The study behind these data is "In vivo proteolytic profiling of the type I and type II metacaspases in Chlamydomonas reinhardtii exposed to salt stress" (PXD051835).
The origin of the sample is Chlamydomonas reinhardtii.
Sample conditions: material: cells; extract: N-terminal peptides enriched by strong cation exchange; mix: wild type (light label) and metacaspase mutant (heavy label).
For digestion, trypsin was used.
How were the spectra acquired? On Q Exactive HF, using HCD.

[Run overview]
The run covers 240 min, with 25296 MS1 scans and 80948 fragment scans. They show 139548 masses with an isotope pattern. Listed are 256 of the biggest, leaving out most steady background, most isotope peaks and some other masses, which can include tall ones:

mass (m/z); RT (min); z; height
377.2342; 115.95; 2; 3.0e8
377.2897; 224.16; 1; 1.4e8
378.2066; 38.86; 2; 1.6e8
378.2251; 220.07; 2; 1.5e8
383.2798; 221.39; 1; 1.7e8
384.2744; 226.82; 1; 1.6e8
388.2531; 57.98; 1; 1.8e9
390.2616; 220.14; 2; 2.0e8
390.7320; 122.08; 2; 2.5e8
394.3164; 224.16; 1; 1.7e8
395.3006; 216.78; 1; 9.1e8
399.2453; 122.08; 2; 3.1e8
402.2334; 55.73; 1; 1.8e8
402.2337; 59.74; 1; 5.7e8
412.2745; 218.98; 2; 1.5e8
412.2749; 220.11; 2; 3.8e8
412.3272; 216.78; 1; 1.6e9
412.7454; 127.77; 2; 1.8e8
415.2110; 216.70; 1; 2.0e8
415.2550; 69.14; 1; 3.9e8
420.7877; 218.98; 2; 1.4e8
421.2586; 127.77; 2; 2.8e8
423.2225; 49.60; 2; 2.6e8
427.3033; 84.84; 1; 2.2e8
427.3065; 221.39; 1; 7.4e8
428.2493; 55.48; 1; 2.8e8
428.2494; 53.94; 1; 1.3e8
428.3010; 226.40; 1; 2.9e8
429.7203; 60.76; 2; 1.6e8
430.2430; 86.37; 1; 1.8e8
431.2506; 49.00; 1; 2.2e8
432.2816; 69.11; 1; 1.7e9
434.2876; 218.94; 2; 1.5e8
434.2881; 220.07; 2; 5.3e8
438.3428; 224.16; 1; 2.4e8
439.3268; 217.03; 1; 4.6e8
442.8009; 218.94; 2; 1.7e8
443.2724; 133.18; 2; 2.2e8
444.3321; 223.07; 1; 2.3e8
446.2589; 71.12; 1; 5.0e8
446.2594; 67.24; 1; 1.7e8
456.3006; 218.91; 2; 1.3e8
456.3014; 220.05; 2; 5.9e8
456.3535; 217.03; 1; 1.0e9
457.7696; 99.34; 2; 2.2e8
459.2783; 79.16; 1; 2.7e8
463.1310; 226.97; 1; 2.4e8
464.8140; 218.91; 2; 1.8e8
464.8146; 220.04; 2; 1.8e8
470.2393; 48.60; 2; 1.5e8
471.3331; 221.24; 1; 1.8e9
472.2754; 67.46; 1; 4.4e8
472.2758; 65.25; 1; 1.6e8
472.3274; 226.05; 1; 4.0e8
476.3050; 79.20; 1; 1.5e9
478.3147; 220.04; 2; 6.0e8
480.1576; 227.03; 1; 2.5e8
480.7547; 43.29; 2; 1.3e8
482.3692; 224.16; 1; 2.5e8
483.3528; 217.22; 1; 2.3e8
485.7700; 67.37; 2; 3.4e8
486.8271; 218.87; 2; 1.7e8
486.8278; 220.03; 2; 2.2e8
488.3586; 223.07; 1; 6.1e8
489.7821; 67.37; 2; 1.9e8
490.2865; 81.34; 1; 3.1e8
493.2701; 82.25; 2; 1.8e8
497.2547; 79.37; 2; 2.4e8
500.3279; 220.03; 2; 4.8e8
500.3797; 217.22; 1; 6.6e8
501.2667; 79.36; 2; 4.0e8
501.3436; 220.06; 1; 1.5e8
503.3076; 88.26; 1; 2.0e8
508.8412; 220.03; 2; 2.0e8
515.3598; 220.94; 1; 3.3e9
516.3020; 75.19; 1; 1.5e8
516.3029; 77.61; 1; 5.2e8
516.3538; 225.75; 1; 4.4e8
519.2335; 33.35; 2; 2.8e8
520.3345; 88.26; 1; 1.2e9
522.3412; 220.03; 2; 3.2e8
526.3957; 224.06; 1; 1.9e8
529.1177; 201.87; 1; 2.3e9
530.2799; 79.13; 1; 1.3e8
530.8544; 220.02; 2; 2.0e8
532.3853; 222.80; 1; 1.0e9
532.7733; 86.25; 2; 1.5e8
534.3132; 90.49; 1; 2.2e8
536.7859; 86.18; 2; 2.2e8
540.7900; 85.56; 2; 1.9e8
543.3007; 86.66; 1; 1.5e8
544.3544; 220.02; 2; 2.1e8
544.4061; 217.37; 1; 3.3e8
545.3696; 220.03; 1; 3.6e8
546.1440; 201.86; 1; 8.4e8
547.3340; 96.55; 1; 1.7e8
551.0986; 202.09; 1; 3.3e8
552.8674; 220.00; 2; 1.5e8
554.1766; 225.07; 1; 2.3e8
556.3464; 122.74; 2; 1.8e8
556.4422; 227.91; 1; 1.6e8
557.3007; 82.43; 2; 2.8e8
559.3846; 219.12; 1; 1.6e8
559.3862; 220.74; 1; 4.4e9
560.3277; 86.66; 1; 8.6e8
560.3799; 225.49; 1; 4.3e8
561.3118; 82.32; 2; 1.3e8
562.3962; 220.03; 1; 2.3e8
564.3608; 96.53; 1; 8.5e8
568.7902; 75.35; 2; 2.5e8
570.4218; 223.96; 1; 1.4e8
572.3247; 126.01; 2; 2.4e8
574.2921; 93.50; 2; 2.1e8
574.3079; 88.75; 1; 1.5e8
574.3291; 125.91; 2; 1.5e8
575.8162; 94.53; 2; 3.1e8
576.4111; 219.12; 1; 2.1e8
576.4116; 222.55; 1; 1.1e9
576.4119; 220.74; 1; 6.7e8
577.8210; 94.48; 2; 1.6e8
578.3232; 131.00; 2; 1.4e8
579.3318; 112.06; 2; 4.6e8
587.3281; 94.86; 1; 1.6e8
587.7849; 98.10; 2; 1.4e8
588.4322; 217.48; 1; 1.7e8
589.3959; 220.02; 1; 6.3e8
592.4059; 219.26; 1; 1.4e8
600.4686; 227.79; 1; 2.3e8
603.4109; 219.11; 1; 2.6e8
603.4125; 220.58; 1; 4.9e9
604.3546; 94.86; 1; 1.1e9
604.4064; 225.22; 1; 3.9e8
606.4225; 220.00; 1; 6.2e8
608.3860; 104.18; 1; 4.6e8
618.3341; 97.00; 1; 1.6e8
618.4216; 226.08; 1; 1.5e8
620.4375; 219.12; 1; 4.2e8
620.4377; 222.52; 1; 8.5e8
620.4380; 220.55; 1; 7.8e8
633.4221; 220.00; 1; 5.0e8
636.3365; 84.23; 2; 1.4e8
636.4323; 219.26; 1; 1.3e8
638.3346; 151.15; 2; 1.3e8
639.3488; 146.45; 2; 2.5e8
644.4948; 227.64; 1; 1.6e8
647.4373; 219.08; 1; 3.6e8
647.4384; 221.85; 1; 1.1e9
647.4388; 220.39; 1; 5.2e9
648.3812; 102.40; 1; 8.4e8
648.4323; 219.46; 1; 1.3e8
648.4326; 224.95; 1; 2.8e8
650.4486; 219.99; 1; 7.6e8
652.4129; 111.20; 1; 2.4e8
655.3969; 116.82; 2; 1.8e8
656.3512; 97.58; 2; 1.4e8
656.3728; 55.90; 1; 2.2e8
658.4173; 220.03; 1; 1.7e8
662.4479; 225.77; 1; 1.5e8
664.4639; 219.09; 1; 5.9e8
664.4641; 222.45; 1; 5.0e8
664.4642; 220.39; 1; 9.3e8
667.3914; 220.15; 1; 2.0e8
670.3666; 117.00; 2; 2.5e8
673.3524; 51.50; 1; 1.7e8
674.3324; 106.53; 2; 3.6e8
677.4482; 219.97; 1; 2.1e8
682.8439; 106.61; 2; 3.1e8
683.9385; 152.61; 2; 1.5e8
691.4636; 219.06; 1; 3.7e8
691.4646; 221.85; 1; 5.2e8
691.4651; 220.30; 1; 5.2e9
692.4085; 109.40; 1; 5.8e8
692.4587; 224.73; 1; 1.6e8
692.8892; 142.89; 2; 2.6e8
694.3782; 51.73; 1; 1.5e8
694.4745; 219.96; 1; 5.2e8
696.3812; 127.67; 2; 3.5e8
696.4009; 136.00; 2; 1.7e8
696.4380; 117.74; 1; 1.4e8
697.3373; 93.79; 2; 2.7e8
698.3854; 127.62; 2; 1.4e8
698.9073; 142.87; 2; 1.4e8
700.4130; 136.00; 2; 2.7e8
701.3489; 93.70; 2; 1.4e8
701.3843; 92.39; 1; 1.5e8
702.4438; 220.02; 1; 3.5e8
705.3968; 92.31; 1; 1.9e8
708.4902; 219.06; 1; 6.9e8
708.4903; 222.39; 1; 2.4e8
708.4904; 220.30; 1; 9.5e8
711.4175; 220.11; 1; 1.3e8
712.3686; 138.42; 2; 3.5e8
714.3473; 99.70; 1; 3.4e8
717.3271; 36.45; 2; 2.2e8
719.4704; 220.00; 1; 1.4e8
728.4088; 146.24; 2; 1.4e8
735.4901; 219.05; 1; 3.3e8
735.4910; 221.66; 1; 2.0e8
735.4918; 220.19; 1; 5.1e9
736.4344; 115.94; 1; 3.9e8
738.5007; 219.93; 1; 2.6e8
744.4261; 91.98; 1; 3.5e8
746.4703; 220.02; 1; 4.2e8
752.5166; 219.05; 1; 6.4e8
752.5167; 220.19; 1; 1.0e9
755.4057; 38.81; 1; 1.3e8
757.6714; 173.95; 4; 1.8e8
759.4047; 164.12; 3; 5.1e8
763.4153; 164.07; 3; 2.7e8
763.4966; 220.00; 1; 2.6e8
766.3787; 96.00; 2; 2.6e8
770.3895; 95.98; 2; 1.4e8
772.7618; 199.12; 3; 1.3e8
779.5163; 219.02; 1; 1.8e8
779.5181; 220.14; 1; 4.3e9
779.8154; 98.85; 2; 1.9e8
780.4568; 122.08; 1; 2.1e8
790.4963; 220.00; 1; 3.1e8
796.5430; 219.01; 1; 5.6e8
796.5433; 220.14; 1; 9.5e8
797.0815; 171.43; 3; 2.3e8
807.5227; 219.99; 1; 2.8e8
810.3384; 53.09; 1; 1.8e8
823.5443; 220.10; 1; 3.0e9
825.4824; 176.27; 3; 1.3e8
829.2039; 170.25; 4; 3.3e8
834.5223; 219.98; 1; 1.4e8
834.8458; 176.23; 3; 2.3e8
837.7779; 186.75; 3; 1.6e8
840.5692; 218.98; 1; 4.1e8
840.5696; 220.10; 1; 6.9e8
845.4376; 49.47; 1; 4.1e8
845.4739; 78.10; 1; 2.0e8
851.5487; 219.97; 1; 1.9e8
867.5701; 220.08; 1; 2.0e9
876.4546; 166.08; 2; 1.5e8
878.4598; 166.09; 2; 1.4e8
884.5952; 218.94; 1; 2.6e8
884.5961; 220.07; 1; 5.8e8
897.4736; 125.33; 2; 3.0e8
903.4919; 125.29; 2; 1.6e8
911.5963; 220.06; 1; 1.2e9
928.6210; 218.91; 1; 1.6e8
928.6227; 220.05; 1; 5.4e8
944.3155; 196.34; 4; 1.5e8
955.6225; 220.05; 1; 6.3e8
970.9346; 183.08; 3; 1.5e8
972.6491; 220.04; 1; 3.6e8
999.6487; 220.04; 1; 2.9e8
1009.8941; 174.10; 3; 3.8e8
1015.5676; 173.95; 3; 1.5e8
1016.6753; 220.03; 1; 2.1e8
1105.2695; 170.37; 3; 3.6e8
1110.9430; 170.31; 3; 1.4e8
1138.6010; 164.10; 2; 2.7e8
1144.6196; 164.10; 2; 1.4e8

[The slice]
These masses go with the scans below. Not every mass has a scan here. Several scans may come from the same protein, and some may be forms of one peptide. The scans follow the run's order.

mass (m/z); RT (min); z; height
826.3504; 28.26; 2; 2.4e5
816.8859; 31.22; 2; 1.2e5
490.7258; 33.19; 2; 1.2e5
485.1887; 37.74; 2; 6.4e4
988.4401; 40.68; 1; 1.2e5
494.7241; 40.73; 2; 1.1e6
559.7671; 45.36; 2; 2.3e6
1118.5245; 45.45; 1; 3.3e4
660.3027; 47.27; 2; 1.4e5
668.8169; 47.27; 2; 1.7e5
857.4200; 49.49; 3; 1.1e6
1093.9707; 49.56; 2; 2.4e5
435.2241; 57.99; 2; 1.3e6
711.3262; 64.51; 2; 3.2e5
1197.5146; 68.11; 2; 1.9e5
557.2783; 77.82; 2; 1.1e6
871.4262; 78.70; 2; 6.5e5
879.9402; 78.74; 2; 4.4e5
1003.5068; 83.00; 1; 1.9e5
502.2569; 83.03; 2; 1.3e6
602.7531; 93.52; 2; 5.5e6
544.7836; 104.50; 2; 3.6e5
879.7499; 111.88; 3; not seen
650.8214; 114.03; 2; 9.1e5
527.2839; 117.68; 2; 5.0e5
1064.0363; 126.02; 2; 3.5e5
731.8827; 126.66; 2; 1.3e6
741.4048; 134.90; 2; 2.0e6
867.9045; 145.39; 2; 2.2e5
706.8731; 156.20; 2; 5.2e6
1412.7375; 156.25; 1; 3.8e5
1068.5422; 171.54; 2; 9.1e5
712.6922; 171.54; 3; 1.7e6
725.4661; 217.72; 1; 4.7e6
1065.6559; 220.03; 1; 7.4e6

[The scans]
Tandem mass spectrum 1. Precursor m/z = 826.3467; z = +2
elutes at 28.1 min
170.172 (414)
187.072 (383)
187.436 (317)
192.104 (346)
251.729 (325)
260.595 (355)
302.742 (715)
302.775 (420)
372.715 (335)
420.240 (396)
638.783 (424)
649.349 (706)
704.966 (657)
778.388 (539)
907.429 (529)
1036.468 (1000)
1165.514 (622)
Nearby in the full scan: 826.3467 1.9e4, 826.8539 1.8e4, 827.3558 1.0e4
Candidate: DAGDQEEEEGATTATK (90%)
Ion assignments: 187.072 = b2, 420.240 = y4, 638.783 = y12-NH3++, 649.349 = y7, 778.388 = y8, 907.429 = y9, 1036.468 = y10, 1165.514 = y11

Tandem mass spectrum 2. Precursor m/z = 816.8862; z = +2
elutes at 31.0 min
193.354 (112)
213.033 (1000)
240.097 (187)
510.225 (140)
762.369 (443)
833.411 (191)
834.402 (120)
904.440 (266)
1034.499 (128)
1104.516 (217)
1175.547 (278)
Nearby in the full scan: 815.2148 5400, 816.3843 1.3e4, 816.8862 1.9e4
Candidate: EQAQAAEAAPSTSTGGR with an M+1 precursor (90%)
Ion assignments: 240.097 = b2-H2O, 510.225 = b5-H2O, 762.369 = y8, 833.411 = y9, 904.440 = y10, 1104.516 = y12, 1175.547 = y13

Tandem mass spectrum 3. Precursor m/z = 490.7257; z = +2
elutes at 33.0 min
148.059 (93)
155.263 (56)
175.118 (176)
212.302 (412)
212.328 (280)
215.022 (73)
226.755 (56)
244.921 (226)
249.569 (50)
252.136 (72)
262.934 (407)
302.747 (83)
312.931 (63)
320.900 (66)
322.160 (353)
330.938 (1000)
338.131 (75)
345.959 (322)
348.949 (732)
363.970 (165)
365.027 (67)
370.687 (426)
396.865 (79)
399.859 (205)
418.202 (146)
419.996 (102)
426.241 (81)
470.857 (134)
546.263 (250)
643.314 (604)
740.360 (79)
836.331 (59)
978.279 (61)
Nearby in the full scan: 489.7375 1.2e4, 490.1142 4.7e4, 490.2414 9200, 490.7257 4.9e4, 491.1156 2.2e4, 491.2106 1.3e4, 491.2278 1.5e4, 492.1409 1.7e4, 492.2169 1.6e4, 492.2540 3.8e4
Candidate: [-17.0265]-QEPPGAGGER (85%)
Ion assignments: 175.118 = y1, 322.160 = y7++, 338.131 = b3, 370.687 = y8++, 418.202 = y4, 546.263 = y6, 643.314 = y7, 740.360 = y8

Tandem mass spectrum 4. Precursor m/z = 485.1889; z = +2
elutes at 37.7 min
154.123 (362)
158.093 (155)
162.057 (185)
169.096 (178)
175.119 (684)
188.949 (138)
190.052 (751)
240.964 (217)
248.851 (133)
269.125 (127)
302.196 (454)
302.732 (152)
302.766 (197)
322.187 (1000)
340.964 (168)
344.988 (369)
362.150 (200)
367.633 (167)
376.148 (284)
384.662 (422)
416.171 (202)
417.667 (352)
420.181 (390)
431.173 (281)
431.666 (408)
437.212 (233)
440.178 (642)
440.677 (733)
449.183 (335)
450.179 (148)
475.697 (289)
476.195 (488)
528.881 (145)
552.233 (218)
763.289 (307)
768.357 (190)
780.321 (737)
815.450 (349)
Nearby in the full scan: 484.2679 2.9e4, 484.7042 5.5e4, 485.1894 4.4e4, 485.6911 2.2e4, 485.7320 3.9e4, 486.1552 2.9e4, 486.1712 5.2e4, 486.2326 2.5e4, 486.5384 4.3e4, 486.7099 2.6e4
Candidate: [+42.0106]-M[+15.9949]NNDDFR (99%)
Ion assignments: 158.093 = y1-NH3, 162.057 = a1, 175.119 = y1, 190.052 = b1, 322.187 = y2, 420.181 = y3-NH3, 437.212 = y3, 552.233 = y4, 763.289 = y6-NH3, 780.321 = y6

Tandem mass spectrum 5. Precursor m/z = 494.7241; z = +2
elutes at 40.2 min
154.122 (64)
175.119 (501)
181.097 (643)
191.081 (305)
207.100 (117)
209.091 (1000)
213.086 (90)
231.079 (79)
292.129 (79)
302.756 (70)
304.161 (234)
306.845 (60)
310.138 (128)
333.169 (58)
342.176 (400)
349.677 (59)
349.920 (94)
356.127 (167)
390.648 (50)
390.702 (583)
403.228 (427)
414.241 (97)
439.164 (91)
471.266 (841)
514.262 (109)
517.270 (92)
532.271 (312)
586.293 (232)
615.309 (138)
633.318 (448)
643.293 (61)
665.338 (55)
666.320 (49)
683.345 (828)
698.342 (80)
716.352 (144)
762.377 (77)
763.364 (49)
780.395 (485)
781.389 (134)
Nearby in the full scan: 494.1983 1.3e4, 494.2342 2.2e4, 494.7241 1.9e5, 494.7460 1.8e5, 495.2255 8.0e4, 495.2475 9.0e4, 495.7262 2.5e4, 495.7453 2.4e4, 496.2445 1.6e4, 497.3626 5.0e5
Candidate: [-17.0265]-QPM[+15.9949]TEVER (99%)
Ion assignments: 175.119 = y1, 181.097 = a2, 191.081 = b2-H2O, 209.091 = b2, 292.129 = b3-CH4SO, 304.161 = y2, 356.127 = b3, 403.228 = y3, 439.164 = b4-H2O, 514.262 = y4-H2O, 532.271 = y4, 615.309 = y5-H2O, 633.318 = y5, 716.352 = y6-CH4SO

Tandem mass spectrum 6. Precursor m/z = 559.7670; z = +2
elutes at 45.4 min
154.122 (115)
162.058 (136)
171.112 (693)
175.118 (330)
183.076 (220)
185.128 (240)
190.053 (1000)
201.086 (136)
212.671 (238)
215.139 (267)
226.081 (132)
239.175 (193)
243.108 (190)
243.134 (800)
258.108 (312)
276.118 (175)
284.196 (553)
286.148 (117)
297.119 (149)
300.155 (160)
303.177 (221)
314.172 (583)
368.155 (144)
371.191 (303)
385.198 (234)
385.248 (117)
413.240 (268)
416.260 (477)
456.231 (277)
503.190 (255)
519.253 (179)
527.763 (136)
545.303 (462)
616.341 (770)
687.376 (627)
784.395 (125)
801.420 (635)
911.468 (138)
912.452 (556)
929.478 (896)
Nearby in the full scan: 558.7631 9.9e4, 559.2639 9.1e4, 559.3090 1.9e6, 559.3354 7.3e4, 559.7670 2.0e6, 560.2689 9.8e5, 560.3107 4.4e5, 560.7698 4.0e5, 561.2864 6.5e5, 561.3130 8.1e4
Candidate: [+42.0106]-M[+15.9949]QNAAELQR (99%)
Ion assignments: 162.058 = a1, 175.118 = y1, 183.076 = AE-H2O internal, 190.053 = b1, 201.086 = AE internal, 215.139 = EL-CO internal, 243.108 = QN internal, 243.134 = EL internal, 286.148 = y2-NH3, 303.177 = y2, 314.172 = AEL internal, 368.155 = b3-CH4SO, 371.191 = ELQ internal, 416.260 = y3, 503.190 = b4, 527.763 = precursor-CH4SO++, 545.303 = y4, 616.341 = y5, 687.376 = y6, 784.395 = y7-NH3, 801.420 = y7, 911.468 = y8-H2O, 912.452 = y8-NH3, 929.478 = y8

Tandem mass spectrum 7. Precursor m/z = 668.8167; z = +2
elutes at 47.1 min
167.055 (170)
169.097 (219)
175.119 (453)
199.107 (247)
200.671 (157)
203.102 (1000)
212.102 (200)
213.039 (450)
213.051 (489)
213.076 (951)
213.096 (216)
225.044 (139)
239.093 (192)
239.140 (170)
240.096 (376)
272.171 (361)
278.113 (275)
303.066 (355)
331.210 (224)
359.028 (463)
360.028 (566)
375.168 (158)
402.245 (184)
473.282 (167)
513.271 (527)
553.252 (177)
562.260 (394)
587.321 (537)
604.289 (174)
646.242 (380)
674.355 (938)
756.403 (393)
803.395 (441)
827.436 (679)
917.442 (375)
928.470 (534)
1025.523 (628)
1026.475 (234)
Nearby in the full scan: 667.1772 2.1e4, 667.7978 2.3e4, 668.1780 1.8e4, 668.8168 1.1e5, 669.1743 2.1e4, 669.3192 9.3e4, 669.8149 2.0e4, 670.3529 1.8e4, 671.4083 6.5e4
Candidate: QQYNESGGAAGVR (99%)
Ion assignments: 175.119 = y1, 240.096 = b2-NH3, 331.210 = y3, 402.245 = y4, 473.282 = y5, 587.321 = y7, 646.242 = b5-NH3, 674.355 = y8, 803.395 = y9, 917.442 = y10

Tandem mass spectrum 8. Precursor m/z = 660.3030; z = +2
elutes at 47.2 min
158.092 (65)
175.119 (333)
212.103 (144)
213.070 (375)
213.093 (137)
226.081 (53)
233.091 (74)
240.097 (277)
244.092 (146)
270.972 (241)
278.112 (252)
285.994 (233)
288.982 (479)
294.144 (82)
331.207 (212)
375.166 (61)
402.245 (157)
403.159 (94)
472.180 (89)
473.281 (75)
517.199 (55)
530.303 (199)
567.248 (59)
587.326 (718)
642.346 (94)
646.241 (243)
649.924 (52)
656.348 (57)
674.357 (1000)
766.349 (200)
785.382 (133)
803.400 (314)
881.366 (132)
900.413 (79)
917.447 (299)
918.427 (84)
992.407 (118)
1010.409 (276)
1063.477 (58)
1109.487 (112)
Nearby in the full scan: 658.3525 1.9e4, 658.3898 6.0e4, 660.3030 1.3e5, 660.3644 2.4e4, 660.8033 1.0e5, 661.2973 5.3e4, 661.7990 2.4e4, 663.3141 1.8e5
Compared with scan 7, this peptide measures about 17.03 Da lighter. Recurring here: scan 7's y1, y3, y4, y5, y7, y8, y9 and y10.
Candidate: [-17.0265]-QQYNESGGAAGVR (99%)
Ion assignments: 158.092 = y1-NH3, 175.119 = y1, 212.103 = a2, 226.081 = NE-H2O internal, 240.097 = b2, 244.092 = NE internal, 278.112 = YN internal, 331.207 = y3, 375.166 = a3, 402.245 = y4, 403.159 = b3, 473.281 = y5, 517.199 = b4, 530.303 = y6, 587.326 = y7, 646.241 = b5, 656.348 = y8-H2O, 674.357 = y8, 785.382 = y9-H2O, 803.400 = y9, 900.413 = y10-NH3, 917.447 = y10, 1063.477 = y11-NH3

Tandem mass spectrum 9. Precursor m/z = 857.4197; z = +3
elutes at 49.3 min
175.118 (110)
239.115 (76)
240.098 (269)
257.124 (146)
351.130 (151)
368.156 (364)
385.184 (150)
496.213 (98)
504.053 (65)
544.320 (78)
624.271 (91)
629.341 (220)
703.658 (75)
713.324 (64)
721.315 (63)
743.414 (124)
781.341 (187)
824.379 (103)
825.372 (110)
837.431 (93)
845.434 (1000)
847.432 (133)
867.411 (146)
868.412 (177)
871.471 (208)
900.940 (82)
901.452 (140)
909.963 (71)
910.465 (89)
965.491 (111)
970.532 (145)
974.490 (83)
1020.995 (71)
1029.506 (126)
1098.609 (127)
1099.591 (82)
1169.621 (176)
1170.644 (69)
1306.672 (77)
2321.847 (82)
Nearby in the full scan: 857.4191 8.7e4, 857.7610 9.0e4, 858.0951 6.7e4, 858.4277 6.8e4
Candidate: [-17.0265]-QQQQQQQQQQHAQVQAQQQLR (99%)
Ion assignments: 175.118 = y1, 240.098 = b2, 257.124 = QQ internal, 351.130 = b3-NH3, 368.156 = b3, 385.184 = QQQ internal, 496.213 = b4, 544.320 = y4, 624.271 = b5, 743.414 = y6, 837.431 = y14-NH3++, 871.471 = y7, 901.452 = y15-NH3++, 909.963 = y15++, 910.465 = y15++ isotope, 965.491 = y16-NH3++, 970.532 = y8, 1029.506 = y17-NH3++, 1098.609 = y9, 1169.621 = y10, 1306.672 = y11

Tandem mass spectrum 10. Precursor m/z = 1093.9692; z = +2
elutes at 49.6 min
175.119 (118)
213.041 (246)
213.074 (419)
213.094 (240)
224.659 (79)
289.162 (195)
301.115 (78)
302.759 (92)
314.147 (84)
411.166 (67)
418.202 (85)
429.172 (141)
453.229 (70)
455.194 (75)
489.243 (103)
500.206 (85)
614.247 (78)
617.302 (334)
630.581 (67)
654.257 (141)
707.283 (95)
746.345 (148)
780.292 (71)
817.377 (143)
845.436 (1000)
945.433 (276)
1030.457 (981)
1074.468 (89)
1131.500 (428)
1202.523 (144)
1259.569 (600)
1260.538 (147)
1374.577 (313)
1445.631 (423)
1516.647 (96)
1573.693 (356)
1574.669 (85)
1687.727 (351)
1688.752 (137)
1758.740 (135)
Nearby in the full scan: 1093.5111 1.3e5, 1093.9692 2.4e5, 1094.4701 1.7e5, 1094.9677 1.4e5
Candidate: GGADGAANGAADGAGEGAAEGAAEGGR (99%)
Ion assignments: 175.119 = y1, 289.162 = y3, 301.115 = b4, 314.147 = GAAN internal, 411.166 = b6-H2O, 418.202 = y4, 429.172 = b6, 489.243 = y5, 500.206 = b7, 614.247 = b8, 617.302 = y7, 654.257 = b9-NH3, 746.345 = y8, 817.377 = y9, 945.433 = y11, 1074.468 = y12, 1131.500 = y13, 1202.523 = y14, 1259.569 = y15, 1374.577 = y16, 1445.631 = y17, 1516.647 = y18, 1573.693 = y19, 1687.727 = y20, 1758.740 = y21

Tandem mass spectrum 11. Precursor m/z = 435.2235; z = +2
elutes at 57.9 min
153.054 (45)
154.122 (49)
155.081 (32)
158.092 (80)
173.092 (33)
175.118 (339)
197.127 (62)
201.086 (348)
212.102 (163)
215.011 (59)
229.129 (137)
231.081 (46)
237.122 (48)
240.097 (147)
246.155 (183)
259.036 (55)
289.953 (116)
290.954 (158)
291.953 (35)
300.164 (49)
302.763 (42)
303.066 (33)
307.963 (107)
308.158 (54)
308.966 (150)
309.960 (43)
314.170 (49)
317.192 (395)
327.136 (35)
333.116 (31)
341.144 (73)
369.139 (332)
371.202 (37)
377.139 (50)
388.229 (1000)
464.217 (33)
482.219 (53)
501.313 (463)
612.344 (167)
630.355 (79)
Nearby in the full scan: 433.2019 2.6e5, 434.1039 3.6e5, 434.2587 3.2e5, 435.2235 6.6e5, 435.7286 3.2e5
Candidate: [-17.0265]-QGAELAAAR (99%)
Ion assignments: 158.092 = y1-NH3, 173.092 = AE-CO internal, 175.118 = y1, 201.086 = AE internal, 212.102 = a3, 229.129 = y2-NH3, 240.097 = b3, 246.155 = y2, 300.164 = y3-NH3, 314.170 = AEL internal, 317.192 = y3, 341.144 = a4, 369.139 = b4, 371.202 = y4-NH3, 388.229 = y4, 464.217 = b5-H2O, 482.219 = b5, 501.313 = y5, 612.344 = y6-H2O, 630.355 = y6

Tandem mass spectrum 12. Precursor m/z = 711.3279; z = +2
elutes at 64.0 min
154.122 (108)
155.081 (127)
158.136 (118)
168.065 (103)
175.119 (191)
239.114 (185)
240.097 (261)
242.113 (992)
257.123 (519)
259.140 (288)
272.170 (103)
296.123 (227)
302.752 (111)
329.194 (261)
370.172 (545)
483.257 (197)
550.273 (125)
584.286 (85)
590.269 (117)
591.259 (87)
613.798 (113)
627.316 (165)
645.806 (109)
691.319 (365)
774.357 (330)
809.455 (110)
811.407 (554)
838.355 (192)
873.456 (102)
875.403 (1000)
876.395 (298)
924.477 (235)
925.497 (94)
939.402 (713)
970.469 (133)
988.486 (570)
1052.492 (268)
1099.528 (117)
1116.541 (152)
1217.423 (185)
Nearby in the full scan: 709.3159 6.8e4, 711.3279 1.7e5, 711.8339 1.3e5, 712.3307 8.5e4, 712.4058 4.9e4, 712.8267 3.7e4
Candidate: [+42.0106]-AQQLTM[+15.9949]TNM[+15.9949]GPR (99%)
Ion assignments: 175.119 = y1, 242.113 = b2, 272.170 = y2, 329.194 = y3, 370.172 = b3, 483.257 = b4, 590.269 = y5, 627.316 = y6-CH4SO, 645.806 = y11-H2O++, 691.319 = y6, 774.357 = y7-CH4SO, 838.355 = y7, 875.403 = y8-CH4SO, 939.402 = y8, 988.486 = y9-CH4SO, 1052.492 = y9, 1116.541 = y10-CH4SO

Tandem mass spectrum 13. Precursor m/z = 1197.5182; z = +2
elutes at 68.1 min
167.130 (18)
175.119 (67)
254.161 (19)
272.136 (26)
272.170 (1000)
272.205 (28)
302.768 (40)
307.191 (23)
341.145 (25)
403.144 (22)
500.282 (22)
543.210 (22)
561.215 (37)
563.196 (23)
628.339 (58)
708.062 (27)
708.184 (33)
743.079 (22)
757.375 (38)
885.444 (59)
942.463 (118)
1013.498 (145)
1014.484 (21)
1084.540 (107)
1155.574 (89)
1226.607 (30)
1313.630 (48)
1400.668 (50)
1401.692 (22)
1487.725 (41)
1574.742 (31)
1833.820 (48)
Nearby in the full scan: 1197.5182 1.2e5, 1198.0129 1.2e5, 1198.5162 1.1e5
Candidate: AADTDSGSDSSSSAAAAGGAEGALDPR (99%)
Ion assignments: 175.119 = y1, 254.161 = y2-H2O, 272.170 = y2, 341.145 = b4-H2O, 403.144 = ADTD internal, 500.282 = y4, 543.210 = b6-H2O, 561.215 = b6, 628.339 = y6, 757.375 = y7, 885.444 = y9, 942.463 = y10, 1013.498 = y11, 1084.540 = y12, 1155.574 = y13, 1226.607 = y14, 1313.630 = y15, 1400.668 = y16, 1487.725 = y17, 1574.742 = y18, 1833.820 = y21

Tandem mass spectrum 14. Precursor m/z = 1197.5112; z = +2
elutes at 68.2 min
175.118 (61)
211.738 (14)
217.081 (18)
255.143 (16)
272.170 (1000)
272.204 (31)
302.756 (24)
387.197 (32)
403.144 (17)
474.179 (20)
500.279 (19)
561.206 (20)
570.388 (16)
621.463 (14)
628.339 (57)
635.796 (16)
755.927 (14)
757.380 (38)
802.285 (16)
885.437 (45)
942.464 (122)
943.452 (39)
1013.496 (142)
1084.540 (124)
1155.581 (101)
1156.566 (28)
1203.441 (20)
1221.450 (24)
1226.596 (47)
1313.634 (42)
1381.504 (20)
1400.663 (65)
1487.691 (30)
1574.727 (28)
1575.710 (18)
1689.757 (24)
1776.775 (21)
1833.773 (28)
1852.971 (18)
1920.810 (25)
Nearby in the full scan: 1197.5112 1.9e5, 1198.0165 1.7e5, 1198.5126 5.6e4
Same precursor as scan 13 and at about the same time. The peaks in common include scan 13's y10, y11, y12, y13, y14, y15, y16 and y18.
Candidate: AADTDSGSDSSSSAAAAGGAEGALDPR (99%)
Ion assignments: 175.118 = y1, 217.081 = DT internal, 255.143 = y2-NH3, 272.170 = y2, 387.197 = y3, 403.144 = ADTD internal, 474.179 = b5, 500.279 = y4, 561.206 = b6, 628.339 = y6, 757.380 = y7, 802.285 = b9-H2O, 885.437 = y9, 942.464 = y10, 1013.496 = y11, 1084.540 = y12, 1155.581 = y13, 1221.450 = b14-H2O, 1226.596 = y14, 1313.634 = y15, 1381.504 = b16, 1400.663 = y16, 1487.691 = y17, 1574.727 = y18, 1689.757 = y19, 1776.775 = y20, 1920.810 = y22

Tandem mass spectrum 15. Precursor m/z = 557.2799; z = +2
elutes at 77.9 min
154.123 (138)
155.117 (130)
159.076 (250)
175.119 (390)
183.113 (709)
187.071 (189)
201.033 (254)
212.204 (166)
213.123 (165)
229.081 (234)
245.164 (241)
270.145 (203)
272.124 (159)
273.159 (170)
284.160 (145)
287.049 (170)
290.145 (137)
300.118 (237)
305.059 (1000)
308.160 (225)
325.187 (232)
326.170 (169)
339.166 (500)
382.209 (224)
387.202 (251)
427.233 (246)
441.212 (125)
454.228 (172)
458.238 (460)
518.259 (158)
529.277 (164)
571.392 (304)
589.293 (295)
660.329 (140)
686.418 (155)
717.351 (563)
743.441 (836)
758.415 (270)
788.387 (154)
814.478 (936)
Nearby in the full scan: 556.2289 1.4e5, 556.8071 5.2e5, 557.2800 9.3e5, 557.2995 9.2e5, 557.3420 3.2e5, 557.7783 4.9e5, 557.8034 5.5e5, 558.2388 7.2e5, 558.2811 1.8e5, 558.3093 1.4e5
Candidate: [-17.0265]-QLTAGAAVEDR (99%)
Ion assignments: 175.119 = y1, 290.145 = y2, 308.160 = b3-H2O, 326.170 = b3, 454.228 = b5, 518.259 = y4, 589.293 = y5, 660.329 = y6, 717.351 = y7, 788.387 = y8

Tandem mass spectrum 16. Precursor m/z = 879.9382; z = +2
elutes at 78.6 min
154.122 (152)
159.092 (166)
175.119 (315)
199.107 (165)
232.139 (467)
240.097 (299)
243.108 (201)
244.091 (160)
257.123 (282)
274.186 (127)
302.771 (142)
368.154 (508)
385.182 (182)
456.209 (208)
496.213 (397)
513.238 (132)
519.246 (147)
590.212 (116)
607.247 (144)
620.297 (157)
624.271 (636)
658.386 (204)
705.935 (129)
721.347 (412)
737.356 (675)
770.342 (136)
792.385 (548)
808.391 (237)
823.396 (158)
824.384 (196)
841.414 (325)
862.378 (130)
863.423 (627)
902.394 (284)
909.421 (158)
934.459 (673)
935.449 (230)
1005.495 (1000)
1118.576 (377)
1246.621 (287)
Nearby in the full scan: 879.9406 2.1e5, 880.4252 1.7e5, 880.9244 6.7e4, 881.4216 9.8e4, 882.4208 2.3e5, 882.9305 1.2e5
Candidate: QQQQQLAAAATTTADGR (99%)
Ion assignments: 175.119 = y1, 232.139 = y2, 240.097 = b2-NH3, 244.091 = ADG internal, 257.123 = b2, 368.154 = b3-NH3, 385.182 = b3, 496.213 = b4-NH3, 513.238 = b4, 519.246 = y5, 620.297 = y6, 624.271 = b5-NH3, 721.347 = y7, 737.356 = b6-NH3, 792.385 = y8, 808.391 = b7-NH3, 863.423 = y9, 934.459 = y10, 1005.495 = y11, 1118.576 = y12, 1246.621 = y13

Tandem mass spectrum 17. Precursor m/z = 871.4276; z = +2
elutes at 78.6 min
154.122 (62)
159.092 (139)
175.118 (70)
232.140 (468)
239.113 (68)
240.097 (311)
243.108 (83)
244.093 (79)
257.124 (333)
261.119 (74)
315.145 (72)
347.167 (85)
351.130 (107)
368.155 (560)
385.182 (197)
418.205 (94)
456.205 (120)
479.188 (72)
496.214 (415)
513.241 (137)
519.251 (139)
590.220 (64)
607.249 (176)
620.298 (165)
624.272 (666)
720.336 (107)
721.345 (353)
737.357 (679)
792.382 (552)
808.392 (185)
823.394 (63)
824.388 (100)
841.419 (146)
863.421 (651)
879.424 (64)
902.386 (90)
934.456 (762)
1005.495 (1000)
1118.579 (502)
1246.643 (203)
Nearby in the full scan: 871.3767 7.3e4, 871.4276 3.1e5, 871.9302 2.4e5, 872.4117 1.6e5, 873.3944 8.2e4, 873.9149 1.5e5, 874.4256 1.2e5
Against scan 16, this peptide measures about 17.02 Da lighter. The peaks in common include scan 16's y6, y7, y8, y9, y10, y11, y12 and y13. Moved by the same mass: that scan's b2 to 240.097, b3 to 368.155, b4 to 496.214.
Candidate: [-17.0265]-QQQQQLAAAATTTADGR (99%)
Ion assignments: 175.118 = y1, 232.140 = y2, 240.097 = b2, 244.093 = ADG internal, 257.124 = QQ internal, 347.167 = y3, 351.130 = b3-NH3, 368.155 = b3, 385.182 = QQQ internal, 418.205 = y4, 479.188 = b4-NH3, 496.214 = b4, 513.241 = QQQQ internal, 519.251 = y5, 607.249 = b5-NH3, 620.298 = y6, 624.272 = b5, 720.336 = b6-NH3, 721.345 = y7, 737.357 = b6, 792.382 = y8, 808.392 = b7, 863.421 = y9, 879.424 = b8, 934.456 = y10, 1005.495 = y11, 1118.579 = y12, 1246.643 = y13

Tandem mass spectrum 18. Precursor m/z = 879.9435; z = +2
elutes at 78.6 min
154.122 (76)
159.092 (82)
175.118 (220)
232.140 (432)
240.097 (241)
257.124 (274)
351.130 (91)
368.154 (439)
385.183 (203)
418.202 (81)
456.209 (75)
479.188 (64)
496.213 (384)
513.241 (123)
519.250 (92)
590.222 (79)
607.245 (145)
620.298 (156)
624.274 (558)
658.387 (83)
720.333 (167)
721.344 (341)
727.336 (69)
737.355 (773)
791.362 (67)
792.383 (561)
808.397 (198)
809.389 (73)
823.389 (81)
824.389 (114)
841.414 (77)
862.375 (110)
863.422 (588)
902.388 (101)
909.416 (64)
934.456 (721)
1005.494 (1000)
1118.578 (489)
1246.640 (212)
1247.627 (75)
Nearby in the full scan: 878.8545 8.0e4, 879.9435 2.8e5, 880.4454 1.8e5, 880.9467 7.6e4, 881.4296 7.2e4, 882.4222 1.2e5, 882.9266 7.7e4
Same precursor as scan 16 and at about the same time. Recurring here: that scan's y6, y7, y8, y9, y10, y11, y12 and y13.
Candidate: QQQQQLAAAATTTADGR (99%)
Ion assignments: 175.118 = y1, 232.140 = y2, 240.097 = b2-NH3, 257.124 = b2, 368.154 = b3-NH3, 385.183 = b3, 418.202 = y4, 496.213 = b4-NH3, 513.241 = b4, 519.250 = y5, 620.298 = y6, 624.274 = b5-NH3, 721.344 = y7, 737.355 = b6-NH3, 792.383 = y8, 808.397 = b7-NH3, 863.422 = y9, 934.456 = y10, 1005.494 = y11, 1118.578 = y12, 1246.640 = y13

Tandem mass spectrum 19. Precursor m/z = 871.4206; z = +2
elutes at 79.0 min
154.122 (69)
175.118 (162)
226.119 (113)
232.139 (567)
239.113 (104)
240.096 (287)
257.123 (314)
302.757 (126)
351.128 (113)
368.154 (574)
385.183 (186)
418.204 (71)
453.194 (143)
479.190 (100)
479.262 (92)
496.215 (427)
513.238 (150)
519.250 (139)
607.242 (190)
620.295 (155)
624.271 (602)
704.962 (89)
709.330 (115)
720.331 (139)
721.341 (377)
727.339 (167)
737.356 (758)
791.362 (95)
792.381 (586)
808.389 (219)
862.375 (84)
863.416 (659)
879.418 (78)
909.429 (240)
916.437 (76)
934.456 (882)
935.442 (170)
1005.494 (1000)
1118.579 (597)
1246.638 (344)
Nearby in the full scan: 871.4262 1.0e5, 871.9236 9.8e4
The same precursor as scan 17 and at about the same time. Recurring here: scan 17's y6, y7, y8, y9, y10, y11, y12 and y13.
Candidate: [-17.0265]-QQQQQLAAAATTTADGR (99%)
Ion assignments: 175.118 = y1, 232.139 = y2, 240.096 = b2, 257.123 = QQ internal, 351.128 = b3-NH3, 368.154 = b3, 385.183 = QQQ internal, 418.204 = y4, 479.190 = b4-NH3, 496.215 = b4, 513.238 = QQQQ internal, 519.250 = y5, 607.242 = b5-NH3, 620.295 = y6, 624.271 = b5, 720.331 = b6-NH3, 721.341 = y7, 737.356 = b6, 791.362 = b7-NH3, 792.381 = y8, 808.389 = b7, 863.416 = y9, 879.418 = b8, 916.437 = y10-H2O, 934.456 = y10, 1005.494 = y11, 1118.579 = y12, 1246.638 = y13

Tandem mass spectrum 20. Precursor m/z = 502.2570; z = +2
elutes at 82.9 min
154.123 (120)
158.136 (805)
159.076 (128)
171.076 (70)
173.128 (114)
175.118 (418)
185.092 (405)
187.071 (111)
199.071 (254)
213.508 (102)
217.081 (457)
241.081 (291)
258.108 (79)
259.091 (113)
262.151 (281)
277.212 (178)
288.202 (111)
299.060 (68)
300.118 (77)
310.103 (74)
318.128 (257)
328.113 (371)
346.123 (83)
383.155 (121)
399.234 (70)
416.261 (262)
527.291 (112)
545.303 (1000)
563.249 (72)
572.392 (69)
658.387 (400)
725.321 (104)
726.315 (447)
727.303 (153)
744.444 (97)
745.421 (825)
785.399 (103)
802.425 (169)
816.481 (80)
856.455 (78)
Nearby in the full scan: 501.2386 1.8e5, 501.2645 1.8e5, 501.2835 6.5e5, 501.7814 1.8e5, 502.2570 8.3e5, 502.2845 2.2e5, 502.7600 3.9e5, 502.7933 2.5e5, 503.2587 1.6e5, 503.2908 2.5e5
Candidate: [+42.0106]-SESIEQLR (99%)
Ion assignments: 175.118 = y1, 199.071 = ES-H2O internal, 217.081 = ES internal, 241.081 = b2-H2O, 258.108 = EQ internal, 259.091 = b2, 288.202 = y2, 318.128 = a3, 328.113 = b3-H2O, 346.123 = b3, 399.234 = y3-NH3, 416.261 = y3, 527.291 = y4-H2O, 545.303 = y4, 658.387 = y5, 745.421 = y6, 856.455 = y7-H2O

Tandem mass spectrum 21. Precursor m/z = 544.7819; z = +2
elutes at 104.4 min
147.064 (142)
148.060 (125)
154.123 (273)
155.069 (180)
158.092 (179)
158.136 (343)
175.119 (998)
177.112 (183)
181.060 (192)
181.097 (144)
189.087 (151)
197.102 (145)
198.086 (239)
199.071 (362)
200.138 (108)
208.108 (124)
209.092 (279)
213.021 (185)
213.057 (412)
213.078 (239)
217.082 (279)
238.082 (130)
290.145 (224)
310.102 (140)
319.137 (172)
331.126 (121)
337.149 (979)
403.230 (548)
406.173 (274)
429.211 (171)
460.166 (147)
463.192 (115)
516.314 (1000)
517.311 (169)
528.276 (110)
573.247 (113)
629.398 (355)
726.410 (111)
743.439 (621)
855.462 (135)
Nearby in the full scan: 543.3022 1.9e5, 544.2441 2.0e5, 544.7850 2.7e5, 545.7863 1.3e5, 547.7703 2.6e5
Candidate: [+42.0106]-SSENILLDR (99%)
Ion assignments: 158.092 = y1-NH3, 175.119 = y1, 189.087 = a2, 199.071 = b2-H2O, 217.082 = b2, 290.145 = y2, 331.126 = SEN internal, 403.230 = y3, 460.166 = b4, 516.314 = y4, 573.247 = b5, 629.398 = y5, 726.410 = y6-NH3, 743.439 = y6, 855.462 = y7-NH3

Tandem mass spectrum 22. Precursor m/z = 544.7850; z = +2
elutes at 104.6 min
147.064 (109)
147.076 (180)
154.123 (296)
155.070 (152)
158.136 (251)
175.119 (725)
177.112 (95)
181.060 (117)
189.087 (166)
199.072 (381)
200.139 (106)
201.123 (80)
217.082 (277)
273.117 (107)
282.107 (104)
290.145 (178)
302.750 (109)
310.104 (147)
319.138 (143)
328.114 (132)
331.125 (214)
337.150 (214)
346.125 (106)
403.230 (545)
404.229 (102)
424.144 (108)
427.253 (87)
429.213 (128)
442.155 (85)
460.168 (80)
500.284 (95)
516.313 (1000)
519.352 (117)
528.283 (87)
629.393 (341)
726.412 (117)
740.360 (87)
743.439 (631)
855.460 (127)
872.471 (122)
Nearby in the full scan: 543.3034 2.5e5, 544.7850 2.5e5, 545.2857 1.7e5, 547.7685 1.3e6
The same precursor as scan 21 and at about the same time. Shared peaks include scan 21's b2, b4, y1, y2, y3, y4, y5 and y6.
Candidate: [+42.0106]-SSENILLDR (99%)
Ion assignments: 175.119 = y1, 189.087 = a2, 199.072 = b2-H2O, 217.082 = b2, 273.117 = y2-NH3, 290.145 = y2, 328.114 = b3-H2O, 331.125 = SEN internal, 346.125 = b3, 403.230 = y3, 442.155 = b4-H2O, 460.168 = b4, 516.313 = y4, 629.393 = y5, 726.412 = y6-NH3, 743.439 = y6, 855.460 = y7-NH3, 872.471 = y7

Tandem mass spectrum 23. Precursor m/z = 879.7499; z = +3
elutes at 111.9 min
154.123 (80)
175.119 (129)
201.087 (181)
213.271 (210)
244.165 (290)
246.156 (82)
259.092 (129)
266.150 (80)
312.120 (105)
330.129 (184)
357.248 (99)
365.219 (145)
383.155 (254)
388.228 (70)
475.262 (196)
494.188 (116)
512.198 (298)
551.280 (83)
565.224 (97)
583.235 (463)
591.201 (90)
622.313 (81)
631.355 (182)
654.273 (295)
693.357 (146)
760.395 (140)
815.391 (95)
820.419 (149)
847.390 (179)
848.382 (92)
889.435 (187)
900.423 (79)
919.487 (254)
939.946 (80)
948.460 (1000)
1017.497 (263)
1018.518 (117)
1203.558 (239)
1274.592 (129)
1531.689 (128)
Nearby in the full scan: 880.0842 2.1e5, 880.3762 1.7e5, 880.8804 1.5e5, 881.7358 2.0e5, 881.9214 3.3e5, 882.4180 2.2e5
Candidate: QAAEEAAAPPAVGEAAGEGAEEGVSAAAR (90%)
Ion assignments: 175.119 = y1, 201.087 = AE internal, 246.156 = y2, 259.092 = EE internal, 266.150 = APP internal, 312.120 = AEE-H2O internal, 330.129 = AEE internal, 365.219 = PPAV internal, 383.155 = b4-NH3, 388.228 = y4, 475.262 = y5, 512.198 = b5-NH3, 551.280 = PPAVGE internal, 583.235 = b6-NH3, 631.355 = y7, 654.273 = b7-NH3, 760.395 = y8, 889.435 = y9, 939.946 = y21-NH3++, 948.460 = y21++, 1017.497 = y11, 1203.558 = y13, 1274.592 = y14, 1531.689 = y17

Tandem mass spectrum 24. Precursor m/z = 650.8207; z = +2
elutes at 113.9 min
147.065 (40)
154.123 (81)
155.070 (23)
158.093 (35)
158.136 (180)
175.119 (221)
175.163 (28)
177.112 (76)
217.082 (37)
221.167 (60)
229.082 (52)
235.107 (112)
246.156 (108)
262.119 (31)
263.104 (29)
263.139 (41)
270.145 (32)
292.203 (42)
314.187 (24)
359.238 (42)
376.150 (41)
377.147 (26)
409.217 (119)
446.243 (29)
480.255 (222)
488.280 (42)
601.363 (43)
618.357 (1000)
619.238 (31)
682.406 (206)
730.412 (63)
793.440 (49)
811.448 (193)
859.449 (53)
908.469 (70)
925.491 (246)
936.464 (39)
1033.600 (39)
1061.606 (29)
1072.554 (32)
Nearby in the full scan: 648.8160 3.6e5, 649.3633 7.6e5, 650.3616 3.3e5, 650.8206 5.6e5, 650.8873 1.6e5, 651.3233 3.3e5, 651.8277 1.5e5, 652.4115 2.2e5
Candidate: QPSEEELEALR (90%)
Ion assignments: 158.093 = y1-NH3, 175.119 = y1, 359.238 = y3, 488.280 = y4, 601.363 = y5, 730.412 = y6, 859.449 = y7

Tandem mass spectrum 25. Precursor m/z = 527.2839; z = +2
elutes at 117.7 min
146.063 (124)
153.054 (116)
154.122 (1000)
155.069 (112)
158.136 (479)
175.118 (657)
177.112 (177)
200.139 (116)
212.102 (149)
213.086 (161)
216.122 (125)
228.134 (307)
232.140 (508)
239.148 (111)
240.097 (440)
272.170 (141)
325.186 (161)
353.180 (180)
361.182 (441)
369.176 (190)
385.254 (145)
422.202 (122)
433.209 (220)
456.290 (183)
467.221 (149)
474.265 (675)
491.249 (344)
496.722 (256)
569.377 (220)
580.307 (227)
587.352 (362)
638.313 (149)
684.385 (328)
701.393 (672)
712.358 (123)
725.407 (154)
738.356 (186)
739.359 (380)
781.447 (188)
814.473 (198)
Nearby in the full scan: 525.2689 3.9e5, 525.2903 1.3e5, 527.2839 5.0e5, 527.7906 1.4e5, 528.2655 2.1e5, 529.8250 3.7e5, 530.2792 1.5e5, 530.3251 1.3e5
Candidate: [-17.0265]-QQINLLEGR (99%)
Ion assignments: 175.118 = y1, 200.139 = IN-CO internal, 212.102 = a2, 228.134 = IN internal, 232.140 = y2, 240.097 = b2, 325.186 = a3, 353.180 = b3, 361.182 = y3, 467.221 = b4, 474.265 = y4, 580.307 = b5, 587.352 = y5, 701.393 = y6, 814.473 = y7

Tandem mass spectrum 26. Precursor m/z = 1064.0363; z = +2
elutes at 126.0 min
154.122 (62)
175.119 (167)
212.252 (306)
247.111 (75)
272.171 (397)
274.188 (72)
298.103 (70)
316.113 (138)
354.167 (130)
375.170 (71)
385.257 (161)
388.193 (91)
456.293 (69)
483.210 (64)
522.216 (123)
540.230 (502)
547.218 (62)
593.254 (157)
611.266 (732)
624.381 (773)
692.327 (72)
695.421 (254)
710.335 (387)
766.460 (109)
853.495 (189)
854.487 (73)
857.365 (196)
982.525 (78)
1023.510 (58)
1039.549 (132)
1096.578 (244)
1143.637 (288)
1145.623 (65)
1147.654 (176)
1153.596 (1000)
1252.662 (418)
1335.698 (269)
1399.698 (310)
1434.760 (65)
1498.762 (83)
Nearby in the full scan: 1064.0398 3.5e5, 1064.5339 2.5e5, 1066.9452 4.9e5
Candidate: QLEEGAVM[+15.9949]VGGGESAAPAALPR with an M+1 precursor (95%)
Ion assignments: 175.119 = y1, 247.111 = VM[+15.9949] internal, 272.171 = y2, 298.103 = EEG-H2O internal, 316.113 = EEG internal, 354.167 = b3-NH3, 375.170 = GAVM[+15.9949] internal, 385.257 = y3, 456.293 = y4, 483.210 = b4-NH3, 540.230 = b5-NH3, 611.266 = b6-NH3, 624.381 = y6, 695.421 = y7, 710.335 = b7-NH3, 766.460 = y8, 853.495 = y9, 857.365 = b8-NH3, 982.525 = y10, 1023.510 = b11-CH4SO, 1039.549 = y11, 1096.578 = y12, 1153.596 = y13, 1252.662 = y14, 1335.698 = y15-CH4SO, 1399.698 = y15, 1434.760 = y16-CH4SO, 1498.762 = y16

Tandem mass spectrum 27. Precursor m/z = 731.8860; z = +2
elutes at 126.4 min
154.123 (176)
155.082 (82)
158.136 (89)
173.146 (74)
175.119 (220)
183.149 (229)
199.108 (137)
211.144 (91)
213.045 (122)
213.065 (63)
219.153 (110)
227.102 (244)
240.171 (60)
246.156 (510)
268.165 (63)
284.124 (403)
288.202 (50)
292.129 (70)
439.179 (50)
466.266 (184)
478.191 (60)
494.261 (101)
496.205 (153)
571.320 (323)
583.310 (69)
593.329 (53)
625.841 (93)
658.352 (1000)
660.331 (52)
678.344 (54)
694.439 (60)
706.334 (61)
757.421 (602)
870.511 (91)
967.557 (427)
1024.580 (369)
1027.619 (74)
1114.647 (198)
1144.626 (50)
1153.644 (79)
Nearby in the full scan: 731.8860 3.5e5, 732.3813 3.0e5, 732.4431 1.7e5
Candidate: [-17.0265]-QTPEGPIVSPLDAR (99%)
Ion assignments: 155.082 = GP internal, 175.119 = y1, 183.149 = PI-CO internal, 199.108 = TP internal, 211.144 = PI internal, 227.102 = PE internal, 246.156 = y2, 268.165 = GPI internal, 284.124 = PEG internal, 292.129 = b3-H2O, 439.179 = b4, 478.191 = b5-H2O, 494.261 = PEGPI internal, 496.205 = b5, 571.320 = y5, 593.329 = PEGPIV internal, 625.841 = y12++, 658.352 = y6, 757.421 = y7, 870.511 = y8, 967.557 = y9, 1024.580 = y10

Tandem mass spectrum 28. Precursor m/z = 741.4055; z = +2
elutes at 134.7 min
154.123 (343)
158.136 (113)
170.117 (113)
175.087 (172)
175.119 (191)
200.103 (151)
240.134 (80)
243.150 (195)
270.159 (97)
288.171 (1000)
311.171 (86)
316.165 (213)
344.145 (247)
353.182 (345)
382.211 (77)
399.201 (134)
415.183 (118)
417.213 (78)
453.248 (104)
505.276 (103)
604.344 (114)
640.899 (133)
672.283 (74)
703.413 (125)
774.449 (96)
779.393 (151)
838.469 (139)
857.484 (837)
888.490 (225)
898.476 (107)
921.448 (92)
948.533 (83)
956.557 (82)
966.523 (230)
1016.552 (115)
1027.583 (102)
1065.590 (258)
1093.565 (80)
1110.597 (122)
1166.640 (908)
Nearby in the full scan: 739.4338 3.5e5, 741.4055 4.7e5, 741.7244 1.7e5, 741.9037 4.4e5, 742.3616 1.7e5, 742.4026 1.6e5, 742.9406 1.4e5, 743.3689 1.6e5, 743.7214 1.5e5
Candidate: [-17.0265]-QLQLQNAVVAASTR (99%)
Ion assignments: 175.119 = y1, 353.182 = b3, 417.213 = y4-NH3, 505.276 = y5, 604.344 = y6, 703.413 = y7, 774.449 = y8, 888.490 = y9, 1016.552 = y10

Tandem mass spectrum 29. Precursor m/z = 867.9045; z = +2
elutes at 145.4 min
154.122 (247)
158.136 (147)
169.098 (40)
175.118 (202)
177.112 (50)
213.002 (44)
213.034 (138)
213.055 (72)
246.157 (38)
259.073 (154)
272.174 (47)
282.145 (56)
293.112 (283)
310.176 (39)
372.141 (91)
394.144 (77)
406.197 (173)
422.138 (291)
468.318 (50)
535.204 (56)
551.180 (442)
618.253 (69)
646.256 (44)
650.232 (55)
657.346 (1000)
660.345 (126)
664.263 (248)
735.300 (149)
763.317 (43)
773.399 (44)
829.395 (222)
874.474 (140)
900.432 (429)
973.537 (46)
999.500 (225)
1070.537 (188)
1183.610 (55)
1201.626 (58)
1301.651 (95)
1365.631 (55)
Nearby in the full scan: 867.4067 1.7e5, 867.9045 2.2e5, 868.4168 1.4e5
Candidate: QMYELAVAGDPWAQR (90%)
Ion assignments: 175.118 = y1, 293.112 = YE internal, 406.197 = y7-H2O++, 657.346 = y5, 829.395 = y7, 900.432 = y8, 999.500 = y9, 1070.537 = y10

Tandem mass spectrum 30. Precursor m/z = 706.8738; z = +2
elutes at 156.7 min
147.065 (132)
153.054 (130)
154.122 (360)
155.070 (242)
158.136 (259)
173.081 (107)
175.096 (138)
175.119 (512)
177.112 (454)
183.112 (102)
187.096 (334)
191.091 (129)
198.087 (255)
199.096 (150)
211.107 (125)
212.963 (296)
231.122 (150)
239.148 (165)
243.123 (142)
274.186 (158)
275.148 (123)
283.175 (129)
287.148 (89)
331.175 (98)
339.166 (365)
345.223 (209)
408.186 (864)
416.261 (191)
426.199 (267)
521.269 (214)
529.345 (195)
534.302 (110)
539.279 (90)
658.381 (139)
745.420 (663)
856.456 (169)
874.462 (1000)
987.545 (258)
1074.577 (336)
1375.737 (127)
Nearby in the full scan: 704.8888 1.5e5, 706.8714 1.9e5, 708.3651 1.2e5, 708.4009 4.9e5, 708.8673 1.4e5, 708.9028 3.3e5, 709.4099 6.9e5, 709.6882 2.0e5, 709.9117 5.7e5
Candidate: [-17.0265]-QVQSLESELAAVR (99%)
Ion assignments: 175.119 = y1, 183.112 = a2, 211.107 = b2, 274.186 = y2, 339.166 = b3, 345.223 = y3, 408.186 = b4-H2O, 416.261 = y4, 426.199 = b4, 521.269 = b5-H2O, 529.345 = y5, 539.279 = b5, 658.381 = y6, 745.420 = y7, 856.456 = y8-H2O, 874.462 = y8, 987.545 = y9, 1074.577 = y10

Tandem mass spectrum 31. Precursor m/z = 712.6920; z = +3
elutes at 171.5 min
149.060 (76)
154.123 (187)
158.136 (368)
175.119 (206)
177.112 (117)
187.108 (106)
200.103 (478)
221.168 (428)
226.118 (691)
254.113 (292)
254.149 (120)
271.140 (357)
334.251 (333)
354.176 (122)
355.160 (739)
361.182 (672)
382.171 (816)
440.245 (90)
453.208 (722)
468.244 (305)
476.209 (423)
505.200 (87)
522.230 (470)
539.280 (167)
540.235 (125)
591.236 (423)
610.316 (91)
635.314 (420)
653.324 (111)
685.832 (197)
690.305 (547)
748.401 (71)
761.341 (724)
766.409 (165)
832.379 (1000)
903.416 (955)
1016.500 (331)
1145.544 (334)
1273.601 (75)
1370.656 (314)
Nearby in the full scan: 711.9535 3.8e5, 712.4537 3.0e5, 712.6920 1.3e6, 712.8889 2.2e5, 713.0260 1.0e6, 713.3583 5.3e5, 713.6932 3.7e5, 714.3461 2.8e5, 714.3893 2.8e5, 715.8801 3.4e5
Candidate: [-17.0265]-QAAQASLLPQELAAAVDDGER (99%)
Ion assignments: 175.119 = y1, 200.103 = AQ internal, 226.118 = a3, 254.113 = b3, 271.140 = AAQ internal, 354.176 = a4, 355.160 = PQE internal, 361.182 = y3, 382.171 = b4, 453.208 = b5, 468.244 = LPQE internal, 476.209 = y4, 522.230 = b6-H2O, 539.280 = PQELA internal, 540.235 = b6, 591.236 = y5, 610.316 = PQELAA internal, 635.314 = b7-H2O, 653.324 = b7, 685.832 = y13++, 690.305 = y6, 748.401 = b8-H2O, 761.341 = y7, 766.409 = b8, 832.379 = y8, 903.416 = y9, 1016.500 = y10, 1145.544 = y11, 1273.601 = y12, 1370.656 = y13

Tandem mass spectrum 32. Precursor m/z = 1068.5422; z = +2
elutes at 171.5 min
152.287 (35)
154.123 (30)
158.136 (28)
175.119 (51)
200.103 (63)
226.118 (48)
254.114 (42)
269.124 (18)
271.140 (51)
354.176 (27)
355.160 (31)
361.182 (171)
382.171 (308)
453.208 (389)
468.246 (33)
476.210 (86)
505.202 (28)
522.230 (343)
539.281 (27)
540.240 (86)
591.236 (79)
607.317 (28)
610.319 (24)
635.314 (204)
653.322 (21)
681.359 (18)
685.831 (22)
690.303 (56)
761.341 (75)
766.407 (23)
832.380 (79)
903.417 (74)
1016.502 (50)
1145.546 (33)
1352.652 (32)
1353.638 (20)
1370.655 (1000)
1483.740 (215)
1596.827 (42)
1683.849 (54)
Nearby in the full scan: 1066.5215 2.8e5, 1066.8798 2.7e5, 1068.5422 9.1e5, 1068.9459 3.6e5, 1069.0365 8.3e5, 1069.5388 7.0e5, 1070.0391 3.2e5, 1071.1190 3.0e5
Same neutral mass as scan 31, at another charge and at about the same time. Recurring here: scan 31's y6, y7, y8, y9, y10, y11, y13 and y13++.
Candidate: [-17.0265]-QAAQASLLPQELAAAVDDGER (90%)
Ion assignments: 175.119 = y1, 200.103 = AQ internal, 226.118 = a3, 254.114 = b3, 271.140 = AAQ internal, 354.176 = a4, 355.160 = PQE internal, 361.182 = y3, 382.171 = b4, 453.208 = b5, 468.246 = LPQE internal, 476.210 = y4, 522.230 = b6-H2O, 539.281 = PQELA internal, 540.240 = b6, 591.236 = y5, 610.319 = PQELAA internal, 635.314 = b7-H2O, 653.322 = b7, 685.831 = y13++, 690.303 = y6, 761.341 = y7, 766.407 = b8, 832.380 = y8, 903.417 = y9, 1016.502 = y10, 1145.546 = y11, 1352.652 = y13-H2O, 1353.638 = y13-NH3, 1370.655 = y13, 1483.740 = y14, 1596.827 = y15, 1683.849 = y16

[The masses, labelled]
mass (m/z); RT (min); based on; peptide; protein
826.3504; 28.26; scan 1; DAGDQEEEEGATTATK; Uncharacterized protein (A0A2K3D9M9)
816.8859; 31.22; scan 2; EQAQAAEAAPSTSTGGR with an M+1 precursor; Uncharacterized protein (A0A2K3D9M9)
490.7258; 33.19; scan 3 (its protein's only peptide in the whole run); [-17.0265]-QEPPGAGGER; CID domain-containing protein (A0A2K3DX31) (rests on one peptide)
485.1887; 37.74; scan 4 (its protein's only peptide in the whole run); [+42.0106]-M[+15.9949]NNDDFR; RED-like N-terminal domain-containing protein (A0A2K3CU50) (rests on one peptide)
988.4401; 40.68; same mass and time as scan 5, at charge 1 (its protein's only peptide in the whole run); [-17.0265]-QPM[+15.9949]TEVER; Trichohyalin-plectin-homology domain-containing protein (A0A2K3DZY8) (rests on one peptide)
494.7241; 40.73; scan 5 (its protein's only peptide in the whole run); [-17.0265]-QPM[+15.9949]TEVER; Trichohyalin-plectin-homology domain-containing protein (A0A2K3DZY8) (rests on one peptide)
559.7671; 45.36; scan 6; [+42.0106]-M[+15.9949]QNAAELQR; Uncharacterized protein (A0A2K3DX21)
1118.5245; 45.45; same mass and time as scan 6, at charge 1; [+42.0106]-M[+15.9949]QNAAELQR; Uncharacterized protein (A0A2K3DX21)
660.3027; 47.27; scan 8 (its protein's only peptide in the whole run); [-17.0265]-QQYNESGGAAGVR; Actin-related protein 6 (A0A2K3DI49) (rests on one peptide)
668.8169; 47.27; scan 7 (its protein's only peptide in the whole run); QQYNESGGAAGVR; Actin-related protein 6 (A0A2K3DI49) (rests on one peptide)
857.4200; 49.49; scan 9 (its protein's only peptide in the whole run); [-17.0265]-QQQQQQQQQQHAQVQAQQQLR; Uncharacterized protein (A0A2K3DUB1) (rests on one peptide)
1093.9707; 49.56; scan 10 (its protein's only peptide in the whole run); GGADGAANGAADGAGEGAAEGAAEGGR; DNA/RNA-binding protein Alba-like domain-containing protein (A0A2K3DFH7) (rests on one peptide)
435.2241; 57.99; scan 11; [-17.0265]-QGAELAAAR; Uncharacterized protein (A0A2K3DX21)
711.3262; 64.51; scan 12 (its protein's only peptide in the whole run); [+42.0106]-AQQLTM[+15.9949]TNM[+15.9949]GPR; Flagellar associated protein (A0A2K3E0D7) (rests on one peptide)
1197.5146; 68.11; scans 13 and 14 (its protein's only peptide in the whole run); AADTDSGSDSSSSAAAAGGAEGALDPR; Uncharacterized protein (A0A2K3DEJ5) (rests on one peptide)
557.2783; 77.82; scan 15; [-17.0265]-QLTAGAAVEDR; Acetyl-coenzyme A synthetase (A8JFR9)
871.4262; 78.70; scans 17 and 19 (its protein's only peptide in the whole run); [-17.0265]-QQQQQLAAAATTTADGR; Midasin (A0A2K3DWG3) (rests on one peptide)
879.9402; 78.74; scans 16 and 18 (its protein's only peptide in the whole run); QQQQQLAAAATTTADGR; Midasin (A0A2K3DWG3) (rests on one peptide)
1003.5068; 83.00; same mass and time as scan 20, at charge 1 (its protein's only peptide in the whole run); [+42.0106]-SESIEQLR; tRNA/rRNA methyltransferase SpoU type domain-containing protein (A0A2K3E6I5) (rests on one peptide)
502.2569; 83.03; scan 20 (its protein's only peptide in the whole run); [+42.0106]-SESIEQLR; tRNA/rRNA methyltransferase SpoU type domain-containing protein (A0A2K3E6I5) (rests on one peptide)
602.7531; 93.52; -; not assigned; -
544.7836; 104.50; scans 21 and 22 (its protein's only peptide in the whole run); [+42.0106]-SSENILLDR; Beta-amylase (A0A2K3E7L7) (rests on one peptide)
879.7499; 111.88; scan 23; QAAEEAAAPPAVGEAAGEGAEEGVSAAAR; Uncharacterized protein (A0A2K3DBY8)
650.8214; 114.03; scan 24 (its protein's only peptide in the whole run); QPSEEELEALR; NAD(P)H dehydrogenase (quinone) (A0A2K3DBJ3) (rests on one peptide)
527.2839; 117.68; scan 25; [-17.0265]-QQINLLEGR; Uncharacterized protein (A0A2K3D9M9)
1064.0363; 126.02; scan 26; QLEEGAVM[+15.9949]VGGGESAAPAALPR with an M+1 precursor; Uncharacterized protein (A0A2K3DBY8)
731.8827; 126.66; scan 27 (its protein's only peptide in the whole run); [-17.0265]-QTPEGPIVSPLDAR; Myosin heavy chain (A0A2K3CTD1) (rests on one peptide)
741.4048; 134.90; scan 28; [-17.0265]-QLQLQNAVVAASTR; Uncharacterized protein (A0A2K3DBY8)
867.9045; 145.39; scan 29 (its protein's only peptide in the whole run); QMYELAVAGDPWAQR; AIG1-type G domain-containing protein (A0A2K3CR90) (rests on one peptide)
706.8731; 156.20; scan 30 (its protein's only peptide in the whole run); [-17.0265]-QVQSLESELAAVR; CBM20 domain-containing protein (A0A2K3DEF9) (rests on one peptide)
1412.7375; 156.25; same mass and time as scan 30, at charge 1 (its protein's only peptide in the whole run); [-17.0265]-QVQSLESELAAVR; CBM20 domain-containing protein (A0A2K3DEF9) (rests on one peptide)
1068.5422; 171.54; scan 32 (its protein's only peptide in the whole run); [-17.0265]-QAAQASLLPQELAAAVDDGER; Importin N-terminal domain-containing protein (A0A2K3E212) (rests on one peptide)
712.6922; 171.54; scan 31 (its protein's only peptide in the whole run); [-17.0265]-QAAQASLLPQELAAAVDDGER; Importin N-terminal domain-containing protein (A0A2K3E212) (rests on one peptide)
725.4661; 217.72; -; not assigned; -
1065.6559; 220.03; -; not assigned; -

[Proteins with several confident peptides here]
- Scans 1, 2 and 25: 3 peptides of Uncharacterized protein (CHLRE_10g428050v5, A0A2K3D9M9). These scans cover residues 282-290, 786-802 and 1112-1127 of its 1144 residues.
- Scans 6 and 11: 2 peptides of Uncharacterized protein (CHLRE_03g170900v5, A0A2K3DX21). These scans cover residues 1-9 and 228-236 of its 404 residues.
- Scans 23, 26 and 28: 3 peptides of Uncharacterized protein (CHLRE_10g462150v5, A0A2K3DBY8). These scans cover residues 700-713, 964-985 and 1267-1295 of its 2713 residues.